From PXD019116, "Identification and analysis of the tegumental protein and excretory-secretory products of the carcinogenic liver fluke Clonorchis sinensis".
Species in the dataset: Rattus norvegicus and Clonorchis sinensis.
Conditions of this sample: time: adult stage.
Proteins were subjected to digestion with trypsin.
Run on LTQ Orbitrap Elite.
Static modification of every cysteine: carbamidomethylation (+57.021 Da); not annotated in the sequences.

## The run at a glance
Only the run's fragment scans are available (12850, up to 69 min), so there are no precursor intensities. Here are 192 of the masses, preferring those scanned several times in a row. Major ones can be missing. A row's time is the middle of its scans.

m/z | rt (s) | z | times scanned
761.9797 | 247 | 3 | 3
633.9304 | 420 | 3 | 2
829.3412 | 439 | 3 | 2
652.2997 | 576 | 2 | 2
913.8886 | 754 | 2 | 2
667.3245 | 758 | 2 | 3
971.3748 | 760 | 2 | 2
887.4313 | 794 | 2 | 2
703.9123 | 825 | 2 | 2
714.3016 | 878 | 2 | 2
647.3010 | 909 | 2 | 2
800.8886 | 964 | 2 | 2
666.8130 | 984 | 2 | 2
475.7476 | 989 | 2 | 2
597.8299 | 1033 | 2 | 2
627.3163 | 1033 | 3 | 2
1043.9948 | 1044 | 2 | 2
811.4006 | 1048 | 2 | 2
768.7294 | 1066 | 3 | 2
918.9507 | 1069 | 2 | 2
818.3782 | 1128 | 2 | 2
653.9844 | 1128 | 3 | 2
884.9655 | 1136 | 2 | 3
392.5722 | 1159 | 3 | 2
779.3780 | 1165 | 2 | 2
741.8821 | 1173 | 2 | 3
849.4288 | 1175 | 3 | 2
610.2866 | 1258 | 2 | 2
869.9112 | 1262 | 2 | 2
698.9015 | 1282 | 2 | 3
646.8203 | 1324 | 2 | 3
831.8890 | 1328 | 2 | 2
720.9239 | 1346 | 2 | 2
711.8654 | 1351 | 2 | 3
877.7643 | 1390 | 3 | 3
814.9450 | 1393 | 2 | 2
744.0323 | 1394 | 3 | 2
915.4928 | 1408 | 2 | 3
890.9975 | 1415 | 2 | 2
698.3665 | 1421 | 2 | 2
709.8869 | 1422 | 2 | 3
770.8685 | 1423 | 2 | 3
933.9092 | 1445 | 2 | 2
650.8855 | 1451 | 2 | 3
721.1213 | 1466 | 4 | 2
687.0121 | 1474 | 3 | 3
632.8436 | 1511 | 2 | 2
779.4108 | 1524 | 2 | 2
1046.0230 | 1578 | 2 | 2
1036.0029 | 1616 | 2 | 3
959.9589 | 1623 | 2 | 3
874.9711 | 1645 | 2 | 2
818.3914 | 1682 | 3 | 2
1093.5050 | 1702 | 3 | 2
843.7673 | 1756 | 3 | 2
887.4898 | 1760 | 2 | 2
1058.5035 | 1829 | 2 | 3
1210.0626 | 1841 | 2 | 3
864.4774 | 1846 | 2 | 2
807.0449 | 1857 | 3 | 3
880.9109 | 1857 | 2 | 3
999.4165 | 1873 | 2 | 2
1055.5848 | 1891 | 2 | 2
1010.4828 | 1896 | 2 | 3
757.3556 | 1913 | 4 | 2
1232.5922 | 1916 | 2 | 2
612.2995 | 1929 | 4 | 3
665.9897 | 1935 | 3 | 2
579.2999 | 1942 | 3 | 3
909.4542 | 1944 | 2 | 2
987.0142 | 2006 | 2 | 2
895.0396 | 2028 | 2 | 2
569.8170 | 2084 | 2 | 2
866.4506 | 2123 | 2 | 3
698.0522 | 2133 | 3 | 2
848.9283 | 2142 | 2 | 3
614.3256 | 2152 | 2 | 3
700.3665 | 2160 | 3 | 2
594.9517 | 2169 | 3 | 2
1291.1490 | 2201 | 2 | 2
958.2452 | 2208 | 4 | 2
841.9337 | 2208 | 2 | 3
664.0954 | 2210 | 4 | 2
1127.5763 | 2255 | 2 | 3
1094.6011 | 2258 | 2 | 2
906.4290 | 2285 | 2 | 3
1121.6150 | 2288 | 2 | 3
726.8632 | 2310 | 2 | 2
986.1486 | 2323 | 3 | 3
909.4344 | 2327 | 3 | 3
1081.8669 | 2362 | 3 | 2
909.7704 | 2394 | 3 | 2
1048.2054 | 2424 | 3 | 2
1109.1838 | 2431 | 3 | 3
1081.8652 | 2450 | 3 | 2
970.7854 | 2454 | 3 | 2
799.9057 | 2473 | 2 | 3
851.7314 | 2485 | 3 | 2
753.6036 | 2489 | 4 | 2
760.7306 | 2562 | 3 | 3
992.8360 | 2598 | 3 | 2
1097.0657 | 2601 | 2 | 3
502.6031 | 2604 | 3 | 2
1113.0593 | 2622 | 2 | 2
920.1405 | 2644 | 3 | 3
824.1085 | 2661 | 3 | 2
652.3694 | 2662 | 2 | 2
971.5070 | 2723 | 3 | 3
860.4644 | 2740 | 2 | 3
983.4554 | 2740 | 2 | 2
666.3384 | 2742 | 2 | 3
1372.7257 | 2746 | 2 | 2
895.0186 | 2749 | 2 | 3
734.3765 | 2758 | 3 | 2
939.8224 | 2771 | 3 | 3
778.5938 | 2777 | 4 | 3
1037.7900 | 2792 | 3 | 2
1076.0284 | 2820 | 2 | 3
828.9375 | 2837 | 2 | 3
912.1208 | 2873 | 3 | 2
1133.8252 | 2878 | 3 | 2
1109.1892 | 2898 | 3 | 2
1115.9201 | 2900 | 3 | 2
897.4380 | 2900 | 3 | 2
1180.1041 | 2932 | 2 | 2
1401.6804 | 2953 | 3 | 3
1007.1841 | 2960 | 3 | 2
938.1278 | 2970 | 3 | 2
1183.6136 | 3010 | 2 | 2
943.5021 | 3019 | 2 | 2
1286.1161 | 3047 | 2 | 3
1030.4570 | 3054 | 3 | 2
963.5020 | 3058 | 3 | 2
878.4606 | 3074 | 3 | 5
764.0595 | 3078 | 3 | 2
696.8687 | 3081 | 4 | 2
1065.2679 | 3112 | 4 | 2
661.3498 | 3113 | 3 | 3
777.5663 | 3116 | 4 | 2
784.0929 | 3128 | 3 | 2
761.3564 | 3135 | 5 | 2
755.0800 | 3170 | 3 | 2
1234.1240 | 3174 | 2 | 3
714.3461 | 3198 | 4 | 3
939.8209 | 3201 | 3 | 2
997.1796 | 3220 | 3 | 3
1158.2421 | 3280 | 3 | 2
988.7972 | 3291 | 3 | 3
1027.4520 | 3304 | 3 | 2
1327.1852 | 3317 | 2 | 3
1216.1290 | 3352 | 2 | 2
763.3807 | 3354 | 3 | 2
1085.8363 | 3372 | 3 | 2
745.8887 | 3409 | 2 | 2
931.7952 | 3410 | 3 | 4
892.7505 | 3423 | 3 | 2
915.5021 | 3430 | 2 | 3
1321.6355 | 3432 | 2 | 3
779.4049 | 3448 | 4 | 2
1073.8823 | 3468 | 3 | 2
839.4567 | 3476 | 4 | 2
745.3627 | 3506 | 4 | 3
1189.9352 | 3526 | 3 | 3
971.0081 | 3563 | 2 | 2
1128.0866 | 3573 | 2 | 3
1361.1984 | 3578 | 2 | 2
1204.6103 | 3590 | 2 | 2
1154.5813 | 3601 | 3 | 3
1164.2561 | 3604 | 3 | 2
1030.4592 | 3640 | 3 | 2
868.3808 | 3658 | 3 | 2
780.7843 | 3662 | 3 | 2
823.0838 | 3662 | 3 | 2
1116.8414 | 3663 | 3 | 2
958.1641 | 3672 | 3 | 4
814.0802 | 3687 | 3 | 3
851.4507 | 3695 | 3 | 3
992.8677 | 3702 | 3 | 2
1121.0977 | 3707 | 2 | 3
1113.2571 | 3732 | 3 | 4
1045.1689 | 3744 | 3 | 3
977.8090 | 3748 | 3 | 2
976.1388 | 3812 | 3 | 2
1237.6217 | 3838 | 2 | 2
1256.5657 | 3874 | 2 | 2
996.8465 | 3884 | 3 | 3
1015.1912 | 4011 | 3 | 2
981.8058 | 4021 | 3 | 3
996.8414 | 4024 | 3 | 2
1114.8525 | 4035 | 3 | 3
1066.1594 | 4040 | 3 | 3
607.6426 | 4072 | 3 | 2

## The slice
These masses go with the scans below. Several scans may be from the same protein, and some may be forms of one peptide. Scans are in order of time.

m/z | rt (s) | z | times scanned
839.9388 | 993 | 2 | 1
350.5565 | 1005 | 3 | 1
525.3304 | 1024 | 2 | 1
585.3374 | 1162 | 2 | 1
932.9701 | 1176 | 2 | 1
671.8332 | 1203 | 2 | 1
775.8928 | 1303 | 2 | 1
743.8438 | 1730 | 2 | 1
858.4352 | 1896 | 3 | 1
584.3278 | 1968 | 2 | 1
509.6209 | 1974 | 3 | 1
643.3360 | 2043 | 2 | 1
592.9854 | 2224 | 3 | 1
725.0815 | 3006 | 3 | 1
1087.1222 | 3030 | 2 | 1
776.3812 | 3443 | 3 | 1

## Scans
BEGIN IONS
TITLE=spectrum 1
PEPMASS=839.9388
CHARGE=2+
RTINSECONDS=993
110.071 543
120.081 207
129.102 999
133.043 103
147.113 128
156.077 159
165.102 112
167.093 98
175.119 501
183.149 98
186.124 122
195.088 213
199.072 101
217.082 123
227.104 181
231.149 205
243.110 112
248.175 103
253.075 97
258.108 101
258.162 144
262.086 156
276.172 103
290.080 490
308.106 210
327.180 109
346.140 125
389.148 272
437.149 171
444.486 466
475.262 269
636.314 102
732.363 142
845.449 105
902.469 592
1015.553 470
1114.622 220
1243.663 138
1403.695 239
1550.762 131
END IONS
Assignments: 175.12 is y1 +R | 475.26 is y4 +SNV | 732.36 is y6 +QE | 845.45 is y7 +L | 902.47 is y8 +G | 1015.55 is y9 +L | 1114.62 is y10 +V | 1243.66 is y11 +E | 1403.70 is y12 +C | 1550.76 is y13 +F | 276.17 is b2 +KF | 258.16 is b2-H2O | 248.18 is a2 | 389.15 is internal CEV | 437.15 is internal FCE | 120.08 is F immonium | 133.04 is C(cam) immonium
Likeliest peptide: KFCEVLGLQESNVR - 0.99
Source protein: Tegument antigen (CSKR_108226, A0A8T1MSL5)

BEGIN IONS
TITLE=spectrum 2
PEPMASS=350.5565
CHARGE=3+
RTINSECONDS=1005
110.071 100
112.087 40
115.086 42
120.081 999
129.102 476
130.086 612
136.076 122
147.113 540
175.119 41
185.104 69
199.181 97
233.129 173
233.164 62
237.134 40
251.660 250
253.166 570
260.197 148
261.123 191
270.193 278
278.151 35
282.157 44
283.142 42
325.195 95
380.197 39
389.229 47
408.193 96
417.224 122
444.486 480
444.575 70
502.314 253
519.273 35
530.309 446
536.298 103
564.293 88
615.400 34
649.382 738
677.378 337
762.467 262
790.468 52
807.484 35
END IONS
Assignments: 147.11 is y1 +K | 260.20 is y2 +L | 790.47 is b6 | 129.10 is y1-H2O | 130.09 is y1-NH3 | 199.18 is a2 | 762.47 is a6 | 408.19 is internal PYF | 417.22 is internal RPY | 530.31 is internal IRPY | 564.29 is internal RPYF | 112.09 is R-NH3 immonium | 120.08 is F immonium | 136.08 is Y immonium
Likeliest peptide: IIRPYFLK - 0.90
Source protein: Receptor expression-enhancing protein 5 (CLF_100628, G7Y3W2)

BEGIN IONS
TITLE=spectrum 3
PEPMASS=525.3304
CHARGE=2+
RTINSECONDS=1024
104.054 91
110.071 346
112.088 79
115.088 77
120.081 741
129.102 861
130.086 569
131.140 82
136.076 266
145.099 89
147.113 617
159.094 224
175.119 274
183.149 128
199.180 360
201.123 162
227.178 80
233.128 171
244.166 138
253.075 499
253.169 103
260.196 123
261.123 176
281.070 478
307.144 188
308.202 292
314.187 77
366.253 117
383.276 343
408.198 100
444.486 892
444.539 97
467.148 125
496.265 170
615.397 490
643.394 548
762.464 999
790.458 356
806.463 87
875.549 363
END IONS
The same neutral mass as scan 2, at another charge and at about the same time. Recurring here: that scan's b6, y1 and y2.
Assignments: 147.11 is y1 +K | 260.20 is y2 +L | 227.18 is b2 +II | 383.28 is b3 +R | 643.39 is b5 +PY | 790.46 is b6 +F | 129.10 is y1-H2O | 130.09 is y1-NH3 | 806.46 is y6-NH3 | 366.25 is b3-NH3 | 199.18 is a2 | 615.40 is a5 | 762.46 is a6 | 112.09 is R-NH3 immonium | 120.08 is F immonium | 136.08 is Y immonium
Likeliest peptide: IIRPYFLK - 0.98
Source protein: Receptor expression-enhancing protein 5 (CLF_100628, G7Y3W2)

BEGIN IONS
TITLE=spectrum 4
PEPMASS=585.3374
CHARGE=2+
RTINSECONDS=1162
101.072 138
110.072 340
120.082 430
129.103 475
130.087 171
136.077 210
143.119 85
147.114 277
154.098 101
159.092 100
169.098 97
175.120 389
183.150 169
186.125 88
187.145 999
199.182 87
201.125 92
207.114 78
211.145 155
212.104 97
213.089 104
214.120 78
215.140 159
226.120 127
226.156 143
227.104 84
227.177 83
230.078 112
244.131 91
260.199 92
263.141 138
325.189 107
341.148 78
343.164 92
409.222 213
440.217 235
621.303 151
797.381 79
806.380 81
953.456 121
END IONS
Assignments: 147.11 is y1 +K | 260.20 is y2 +L | 244.13 is b2 +KD | 797.38 is b7 | 129.10 is y1-H2O | 130.09 is y1-NH3 | 226.12 is b2-H2O | 227.10 is b2-NH3 | 341.15 is b3-NH3
Likeliest peptide: KDNPLNDLLK - 0.45; alternatively DNPLNDLLKK - 0.35
More than one sequence is compatible with the scan.
Source protein: Receptor expression-enhancing protein 5 (CLF_100628, G7Y3W2), if the peptide is right

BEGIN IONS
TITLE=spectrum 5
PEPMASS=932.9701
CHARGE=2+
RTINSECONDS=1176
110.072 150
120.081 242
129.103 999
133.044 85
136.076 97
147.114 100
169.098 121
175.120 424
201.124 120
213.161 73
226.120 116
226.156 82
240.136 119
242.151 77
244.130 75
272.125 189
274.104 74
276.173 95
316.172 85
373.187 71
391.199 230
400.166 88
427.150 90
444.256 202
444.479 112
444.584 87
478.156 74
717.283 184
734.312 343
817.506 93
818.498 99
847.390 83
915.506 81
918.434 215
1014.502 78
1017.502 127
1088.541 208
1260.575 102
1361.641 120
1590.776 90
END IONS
Assignments: 175.12 is y1 +R | 734.31 is y6 | 847.39 is y7 +L | 918.43 is y8 +A | 1017.50 is y9 +V | 1088.54 is y10 +A | 1361.64 is y13 +TGD | 276.17 is b2 +FK | 391.20 is b3 +D | 478.16 is y3-NH3 | 717.28 is y6-NH3 | 373.19 is b3-H2O | 169.10 is internal PA | 240.14 is internal PAA | 242.15 is internal AVA | 244.13 is internal KD | 274.10 is internal TGD | 400.17 is internal PAAC | 120.08 is F immonium | 133.04 is C(cam) immonium
Likeliest peptide: FKDLTGDAVALPAACCR - 0.98
Source protein: Tetraspanin-18 (CSKR_109560, A0A8T1MXH4)

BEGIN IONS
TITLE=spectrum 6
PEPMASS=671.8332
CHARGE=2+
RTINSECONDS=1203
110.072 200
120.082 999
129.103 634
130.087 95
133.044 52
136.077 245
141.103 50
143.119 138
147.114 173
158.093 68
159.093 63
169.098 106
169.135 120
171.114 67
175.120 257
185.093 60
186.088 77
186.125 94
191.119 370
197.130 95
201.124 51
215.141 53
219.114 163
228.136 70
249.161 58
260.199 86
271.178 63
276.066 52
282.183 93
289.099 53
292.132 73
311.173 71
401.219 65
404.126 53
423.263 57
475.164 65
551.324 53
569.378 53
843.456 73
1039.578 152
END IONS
Assignments: 147.11 is y1 +K | 260.20 is y2 +I | 423.26 is y3 +Y | 551.32 is y5 +GA | 219.11 is b2 +FA | 129.10 is y1-H2O | 130.09 is y1-NH3 | 191.12 is a2 | 143.12 is internal GI-CO | 171.11 is internal GI | 186.09 is internal AGG | 228.14 is internal GGI | 276.07 is internal DC | 289.10 is internal CAG | 292.13 is internal GAY | 404.13 is internal DCAG | 120.08 is F immonium | 133.04 is C(cam) immonium | 136.08 is Y immonium
Likeliest peptide: FAGGIDCAGAYIK - 0.90
Source protein: Calnexin (CSKR_110583, A0A8T1MUD4)

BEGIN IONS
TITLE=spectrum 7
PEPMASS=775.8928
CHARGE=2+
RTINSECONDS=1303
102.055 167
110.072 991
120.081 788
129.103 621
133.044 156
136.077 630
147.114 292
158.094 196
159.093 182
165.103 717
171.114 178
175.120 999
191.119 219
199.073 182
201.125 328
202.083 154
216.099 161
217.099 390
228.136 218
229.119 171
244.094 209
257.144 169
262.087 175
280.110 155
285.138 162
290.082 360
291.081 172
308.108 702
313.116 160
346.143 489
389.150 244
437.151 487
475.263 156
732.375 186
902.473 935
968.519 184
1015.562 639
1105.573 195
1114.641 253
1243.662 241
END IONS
Compared with scan 1, the neutral mass is about 128.09 Da lighter. Shared peaks include scan 1's y1, y4, y6, y8, y9, y10 and y11.
Assignments: 175.12 is y1 +R | 475.26 is y4 +SNV | 732.38 is y6 +QE | 902.47 is y8 +GL | 1015.56 is y9 +L | 1114.64 is y10 +V | 1243.66 is y11 +E | 308.11 is b2 +FC | 437.15 is b3 +E | 158.09 is y1-NH3 | 280.11 is a2 | 171.11 is internal LG | 201.13 is internal EV-CO | 202.08 is internal SN | 229.12 is internal EV | 262.09 is internal CE-CO | 290.08 is internal CE | 389.15 is internal CEV | 102.06 is E immonium | 120.08 is F immonium | 133.04 is C(cam) immonium
Likeliest peptide: FCEVLGLQESNVR - 0.99
Source protein: Tegument antigen (CSKR_108226, A0A8T1MSL5)

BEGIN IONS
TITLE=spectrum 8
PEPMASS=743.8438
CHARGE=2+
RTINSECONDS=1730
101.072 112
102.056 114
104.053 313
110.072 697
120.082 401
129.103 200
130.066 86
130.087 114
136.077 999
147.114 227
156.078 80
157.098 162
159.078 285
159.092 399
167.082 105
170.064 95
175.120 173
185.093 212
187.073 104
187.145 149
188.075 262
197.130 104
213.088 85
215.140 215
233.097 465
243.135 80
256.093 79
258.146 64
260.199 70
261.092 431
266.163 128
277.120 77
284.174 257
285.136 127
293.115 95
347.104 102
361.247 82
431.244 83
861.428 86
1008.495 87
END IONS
Assignments: 175.12 is y1 +R | 861.43 is y7 | 1008.50 is y8 +F | 187.07 is b2 +DA | 159.08 is a2 | 101.07 is Q immonium | 102.06 is E immonium | 120.08 is F immonium | 136.08 is Y immonium | 159.09 is W immonium
Likeliest peptide: DAYEFAQETWAR - 0.70; alternatively MELEDCAFETLK isolated at M+1 - 0.10
More than one sequence is compatible with the scan.
Source protein: Calnexin (CSKR_110583, A0A8T1MUD4), if the peptide is right

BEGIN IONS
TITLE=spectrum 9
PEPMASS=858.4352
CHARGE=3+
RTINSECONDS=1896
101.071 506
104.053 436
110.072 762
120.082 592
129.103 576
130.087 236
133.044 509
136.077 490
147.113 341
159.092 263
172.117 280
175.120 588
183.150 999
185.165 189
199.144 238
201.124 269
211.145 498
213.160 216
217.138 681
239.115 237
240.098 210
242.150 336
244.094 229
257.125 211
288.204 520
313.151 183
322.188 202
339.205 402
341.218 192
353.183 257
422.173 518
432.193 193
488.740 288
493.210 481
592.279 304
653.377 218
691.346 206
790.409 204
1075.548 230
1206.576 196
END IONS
Assignments: 147.11 is y1 +K | 1075.55 is b9 | 129.10 is y1-H2O | 130.09 is y1-NH3 | 790.41 is y15-H2O(2+) | 101.07 is Q immonium | 120.08 is F immonium | 133.04 is C(cam) immonium | 136.08 is Y immonium
Likeliest peptide: DELVVQYEVRFAGGIDCAGAYIK - 0.35; alternatively IPEEYSLGRM(ox)VEGLSHRDPIMK - 0.20
More than one sequence is compatible with the scan.
Source protein: Calnexin (CSKR_110583, A0A8T1MUD4), if the peptide is right

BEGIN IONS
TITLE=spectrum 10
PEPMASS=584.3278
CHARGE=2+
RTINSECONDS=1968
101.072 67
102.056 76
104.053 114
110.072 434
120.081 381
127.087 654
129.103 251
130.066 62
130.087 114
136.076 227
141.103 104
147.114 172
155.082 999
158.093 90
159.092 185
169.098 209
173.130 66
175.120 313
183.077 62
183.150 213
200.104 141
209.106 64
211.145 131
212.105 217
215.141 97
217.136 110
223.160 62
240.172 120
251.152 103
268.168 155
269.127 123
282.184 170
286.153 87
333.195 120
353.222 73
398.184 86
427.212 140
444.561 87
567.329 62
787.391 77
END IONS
Assignments: 147.11 is y1 +K | 333.20 is y2 +W | 787.39 is y6 | 155.08 is b2 +GP | 268.17 is b3 +L | 129.10 is y1-H2O | 130.09 is y1-NH3 | 127.09 is a2 | 240.17 is a3 | 269.13 is internal GPN | 398.18 is internal PNW | 159.09 is W immonium
Likeliest peptide: GPLIGPNWWK - 0.99
Source protein: Phosphatidylinositol transfer protein alpha isoform (CLF_105383, G7YP84)

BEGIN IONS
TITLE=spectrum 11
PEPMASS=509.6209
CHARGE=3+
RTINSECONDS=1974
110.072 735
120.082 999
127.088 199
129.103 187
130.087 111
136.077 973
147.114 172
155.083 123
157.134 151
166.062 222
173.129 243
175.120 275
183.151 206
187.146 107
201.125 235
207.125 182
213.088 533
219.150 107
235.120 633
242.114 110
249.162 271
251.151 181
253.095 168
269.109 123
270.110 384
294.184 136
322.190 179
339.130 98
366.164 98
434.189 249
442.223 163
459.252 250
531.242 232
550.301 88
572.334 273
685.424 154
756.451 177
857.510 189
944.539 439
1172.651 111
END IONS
Assignments: 175.12 is y1 +R | 322.19 is y2 +F | 459.25 is y3 +H | 572.33 is y4 +I | 685.42 is y5 +L | 756.45 is y6 +A | 857.51 is y7 +T | 944.54 is y8 +S | 1172.65 is y10 +DL | 201.13 is b2 +LS | 442.22 is y3-NH3 | 173.13 is a2 | 127.09 is internal GP-CO | 155.08 is internal GP | 213.09 is internal PD | 242.11 is internal SGP | 251.15 is internal IH | 270.11 is internal GPD | 110.07 is H immonium | 120.08 is F immonium
Likeliest peptide: LSGPDLSTALIHFR - 0.99
Source protein: Microsomal glutathione S-transferase 1 (Mgst1, P08011, Rattus norvegicus)

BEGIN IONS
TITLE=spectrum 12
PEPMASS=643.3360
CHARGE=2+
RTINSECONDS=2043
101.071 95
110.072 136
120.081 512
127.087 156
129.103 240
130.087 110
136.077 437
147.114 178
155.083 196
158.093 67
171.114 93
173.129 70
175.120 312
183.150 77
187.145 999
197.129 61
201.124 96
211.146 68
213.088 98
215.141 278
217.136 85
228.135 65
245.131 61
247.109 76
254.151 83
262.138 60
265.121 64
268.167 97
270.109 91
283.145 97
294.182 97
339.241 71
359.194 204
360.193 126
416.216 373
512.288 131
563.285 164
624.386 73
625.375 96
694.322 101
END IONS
Assignments: 147.11 is y1 +K | 262.14 is y2 +D | 359.19 is y3 +P | 416.22 is y4 +G | 563.29 is y5 +F | 694.32 is y6 +M | 215.14 is b2 +TL | 129.10 is y1-H2O | 130.09 is y1-NH3 | 197.13 is b2-H2O | 360.19 is b3-H2O | 187.15 is a2 | 127.09 is internal GP-CO | 155.08 is internal GP | 213.09 is internal PD | 217.14 is internal IM-CO | 245.13 is internal IM | 247.11 is internal YT-H2O | 265.12 is internal YT | 270.11 is internal GPD | 120.08 is F immonium | 136.08 is Y immonium
Likeliest peptide: TLYTIMFGPDK - 0.99
Source protein: Calnexin (CSKR_110583, A0A8T1MUD4)

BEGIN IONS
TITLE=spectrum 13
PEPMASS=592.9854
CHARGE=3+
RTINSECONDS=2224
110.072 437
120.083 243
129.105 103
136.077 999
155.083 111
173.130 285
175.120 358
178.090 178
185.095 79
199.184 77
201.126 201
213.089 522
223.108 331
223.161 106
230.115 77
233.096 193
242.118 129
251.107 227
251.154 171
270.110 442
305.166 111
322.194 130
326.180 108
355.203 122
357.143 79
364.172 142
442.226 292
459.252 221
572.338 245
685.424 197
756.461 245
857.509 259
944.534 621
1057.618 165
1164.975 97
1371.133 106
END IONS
Compared with scan 11, the neutral mass is about 250.09 Da heavier. The peaks in common include that scan's y1, y2, y3, y4, y5, y6, y7 and y8.
Assignments: 175.12 is y1 +R | 322.19 is y2 +F | 459.25 is y3 +H | 572.34 is y4 +I | 685.42 is y5 +L | 756.46 is y6 +A | 857.51 is y7 +T | 944.53 is y8 +S | 1057.62 is y9 +L | 251.11 is b2 +YS | 305.17 is y2-NH3 | 442.23 is y3-NH3 | 233.10 is b2-H2O | 223.11 is a2 | 155.08 is internal GP | 173.13 is internal SL-CO | 185.10 is internal PD-CO | 201.13 is internal SL | 213.09 is internal PD | 242.12 is internal SGP | 251.15 is internal IH | 270.11 is internal GPD | 355.20 is internal LSGP | 357.14 is internal SGPD | 110.07 is H immonium | 120.08 is F immonium | 136.08 is Y immonium
Likeliest peptide: YSLSGPDLSTALIHFR - 0.99
Source protein: Microsomal glutathione S-transferase 1 (Mgst1, P08011, Rattus norvegicus)

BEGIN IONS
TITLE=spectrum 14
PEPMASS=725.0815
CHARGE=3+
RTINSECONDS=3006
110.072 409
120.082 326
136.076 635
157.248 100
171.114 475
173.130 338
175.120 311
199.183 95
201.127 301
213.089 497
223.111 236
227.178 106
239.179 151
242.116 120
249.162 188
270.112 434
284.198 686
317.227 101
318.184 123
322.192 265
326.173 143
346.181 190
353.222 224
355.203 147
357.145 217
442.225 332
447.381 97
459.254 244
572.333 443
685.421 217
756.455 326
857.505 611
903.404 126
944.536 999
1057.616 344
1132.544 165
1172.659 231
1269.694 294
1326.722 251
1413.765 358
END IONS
Relative to scan 13, this peptide measures about 396.29 Da heavier. Shared peaks include that scan's y2, y3, y4, y5, y6, y7, y8 and y9.
Assignments: 175.12 is y1 +R | 322.19 is y2 +F | 459.25 is y3 +H | 572.33 is y4 +I | 685.42 is y5 +L | 756.46 is y6 +A | 857.51 is y7 +T | 944.54 is y8 +S | 1057.62 is y9 +L | 1172.66 is y10 +D | 1269.69 is y11 +P | 1326.72 is y12 +G | 1413.77 is y13 +S | 171.11 is b2 +IG | 284.20 is b3 +L | 442.23 is y3-NH3 | 199.18 is internal LL-CO | 213.09 is internal PD | 227.18 is internal LL | 242.12 is internal SGP | 270.11 is internal GPD | 326.17 is internal PDL | 357.15 is internal SGPD | 110.07 is H immonium | 120.08 is F immonium | 136.08 is Y immonium
Likeliest peptide: IGLLYSLSGPDLSTALIHFR - 0.99
Source protein: Microsomal glutathione S-transferase 1 (Mgst1, P08011, Rattus norvegicus)

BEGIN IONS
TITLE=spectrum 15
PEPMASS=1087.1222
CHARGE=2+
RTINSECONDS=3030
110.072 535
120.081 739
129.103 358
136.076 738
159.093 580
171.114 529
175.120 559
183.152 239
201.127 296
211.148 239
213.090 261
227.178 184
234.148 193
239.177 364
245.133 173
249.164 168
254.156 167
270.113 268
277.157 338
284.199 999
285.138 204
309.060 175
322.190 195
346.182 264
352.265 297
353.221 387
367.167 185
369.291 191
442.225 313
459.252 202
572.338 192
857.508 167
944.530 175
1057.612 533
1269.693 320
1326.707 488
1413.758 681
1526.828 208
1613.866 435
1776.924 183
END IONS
The same neutral mass as scan 14, in a different charge state and at about the same time. The peaks in common include scan 14's y3, y4, y7, y8, y9, y11, y12 and y13.
Assignments: 175.12 is y1 +R | 322.19 is y2 +F | 459.25 is y3 +H | 572.34 is y4 +I | 857.51 is y7 +TAL | 944.53 is y8 +S | 1057.61 is y9 +L | 1269.69 is y11 +PD | 1326.71 is y12 +G | 1413.76 is y13 +S | 1526.83 is y14 +L | 1613.87 is y15 +S | 1776.92 is y16 +Y | 171.11 is b2 +IG | 284.20 is b3 +L | 442.23 is y3-NH3 | 213.09 is internal PD | 227.18 is internal LL | 277.16 is internal LY | 285.14 is internal HF | 110.07 is H immonium | 120.08 is F immonium | 136.08 is Y immonium
Likeliest peptide: IGLLYSLSGPDLSTALIHFR - 0.99
Source protein: Microsomal glutathione S-transferase 1 (Mgst1, P08011, Rattus norvegicus)

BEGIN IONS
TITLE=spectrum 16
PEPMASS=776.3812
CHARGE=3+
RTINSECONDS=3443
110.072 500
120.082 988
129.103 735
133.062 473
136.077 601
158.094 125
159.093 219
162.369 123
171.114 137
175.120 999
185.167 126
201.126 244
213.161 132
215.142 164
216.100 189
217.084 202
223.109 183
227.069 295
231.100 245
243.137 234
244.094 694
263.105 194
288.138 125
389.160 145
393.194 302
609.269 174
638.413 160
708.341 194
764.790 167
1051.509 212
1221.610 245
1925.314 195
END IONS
Assignments: 175.12 is y1 +R | 393.19 is y3 +MS | 609.27 is y5 +TD | 708.34 is y6 +V | 1051.51 is y9 +ETI | 1221.61 is y11 +AV | 244.09 is b2 +DQ | 158.09 is y1-NH3 | 227.07 is b2-NH3 | 216.10 is a2 | 171.11 is internal AV | 185.17 is internal IV-CO | 201.13 is internal VT | 213.16 is internal IV | 215.14 is internal TI | 217.08 is internal DT | 231.10 is internal TE | 243.14 is internal EL | 263.11 is internal FD | 120.08 is F immonium
Likeliest peptide: DQFDTEELKAVETIVTDMSR - 0.90
Source protein: Tegument antigen (CSKR_108226, A0A8T1MSL5)

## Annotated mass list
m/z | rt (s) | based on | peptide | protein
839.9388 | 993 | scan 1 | KFCEVLGLQESNVR | Tegument antigen (A0A8T1MSL5)
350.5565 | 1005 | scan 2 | IIRPYFLK | Receptor expression-enhancing protein 5 (G7Y3W2)
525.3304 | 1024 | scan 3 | IIRPYFLK | Receptor expression-enhancing protein 5 (G7Y3W2)
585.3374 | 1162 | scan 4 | KDNPLNDLLK (only a guess) | Receptor expression-enhancing protein 5 (G7Y3W2), if the peptide is right
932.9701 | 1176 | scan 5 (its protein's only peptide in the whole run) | FKDLTGDAVALPAACCR | Tetraspanin-18 (A0A8T1MXH4) (rests on one peptide)
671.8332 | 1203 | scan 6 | FAGGIDCAGAYIK | Calnexin (A0A8T1MUD4)
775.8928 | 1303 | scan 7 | FCEVLGLQESNVR | Tegument antigen (A0A8T1MSL5)
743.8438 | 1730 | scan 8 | DAYEFAQETWAR (uncertain) | Calnexin (A0A8T1MUD4), if the peptide is right
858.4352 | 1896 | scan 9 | DELVVQYEVRFAGGIDCAGAYIK (only a guess) | Calnexin (A0A8T1MUD4), if the peptide is right
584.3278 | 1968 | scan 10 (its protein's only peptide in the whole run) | GPLIGPNWWK | Phosphatidylinositol transfer protein alpha isoform (G7YP84) (rests on one peptide)
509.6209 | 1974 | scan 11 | LSGPDLSTALIHFR | Mgst1
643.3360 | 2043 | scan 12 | TLYTIMFGPDK | Calnexin (A0A8T1MUD4)
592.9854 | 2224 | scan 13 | YSLSGPDLSTALIHFR | Mgst1
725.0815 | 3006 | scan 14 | IGLLYSLSGPDLSTALIHFR | Mgst1
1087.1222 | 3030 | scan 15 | IGLLYSLSGPDLSTALIHFR | Mgst1
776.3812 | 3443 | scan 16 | DQFDTEELKAVETIVTDMSR | Tegument antigen (A0A8T1MSL5)

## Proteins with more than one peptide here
- Scans 1, 7 and 16: 3 peptides of Tegument antigen (CSKR_108226, A0A8T1MSL5). These scans cover residues 57-90 of its 172 residues.
- Scans 6 and 12: 2 peptides of Calnexin (CSKR_110583, A0A8T1MUD4). These scans cover residues 126-138 and 155-165 of its 597 residues. Scans 8 and 9 may belong here too.
- Scans 11, 13, 14 and 15: 3 peptides of Microsomal glutathione S-transferase 1 (Mgst1, P08011, Rattus norvegicus). These scans cover residues 89-108 of its 155 residues.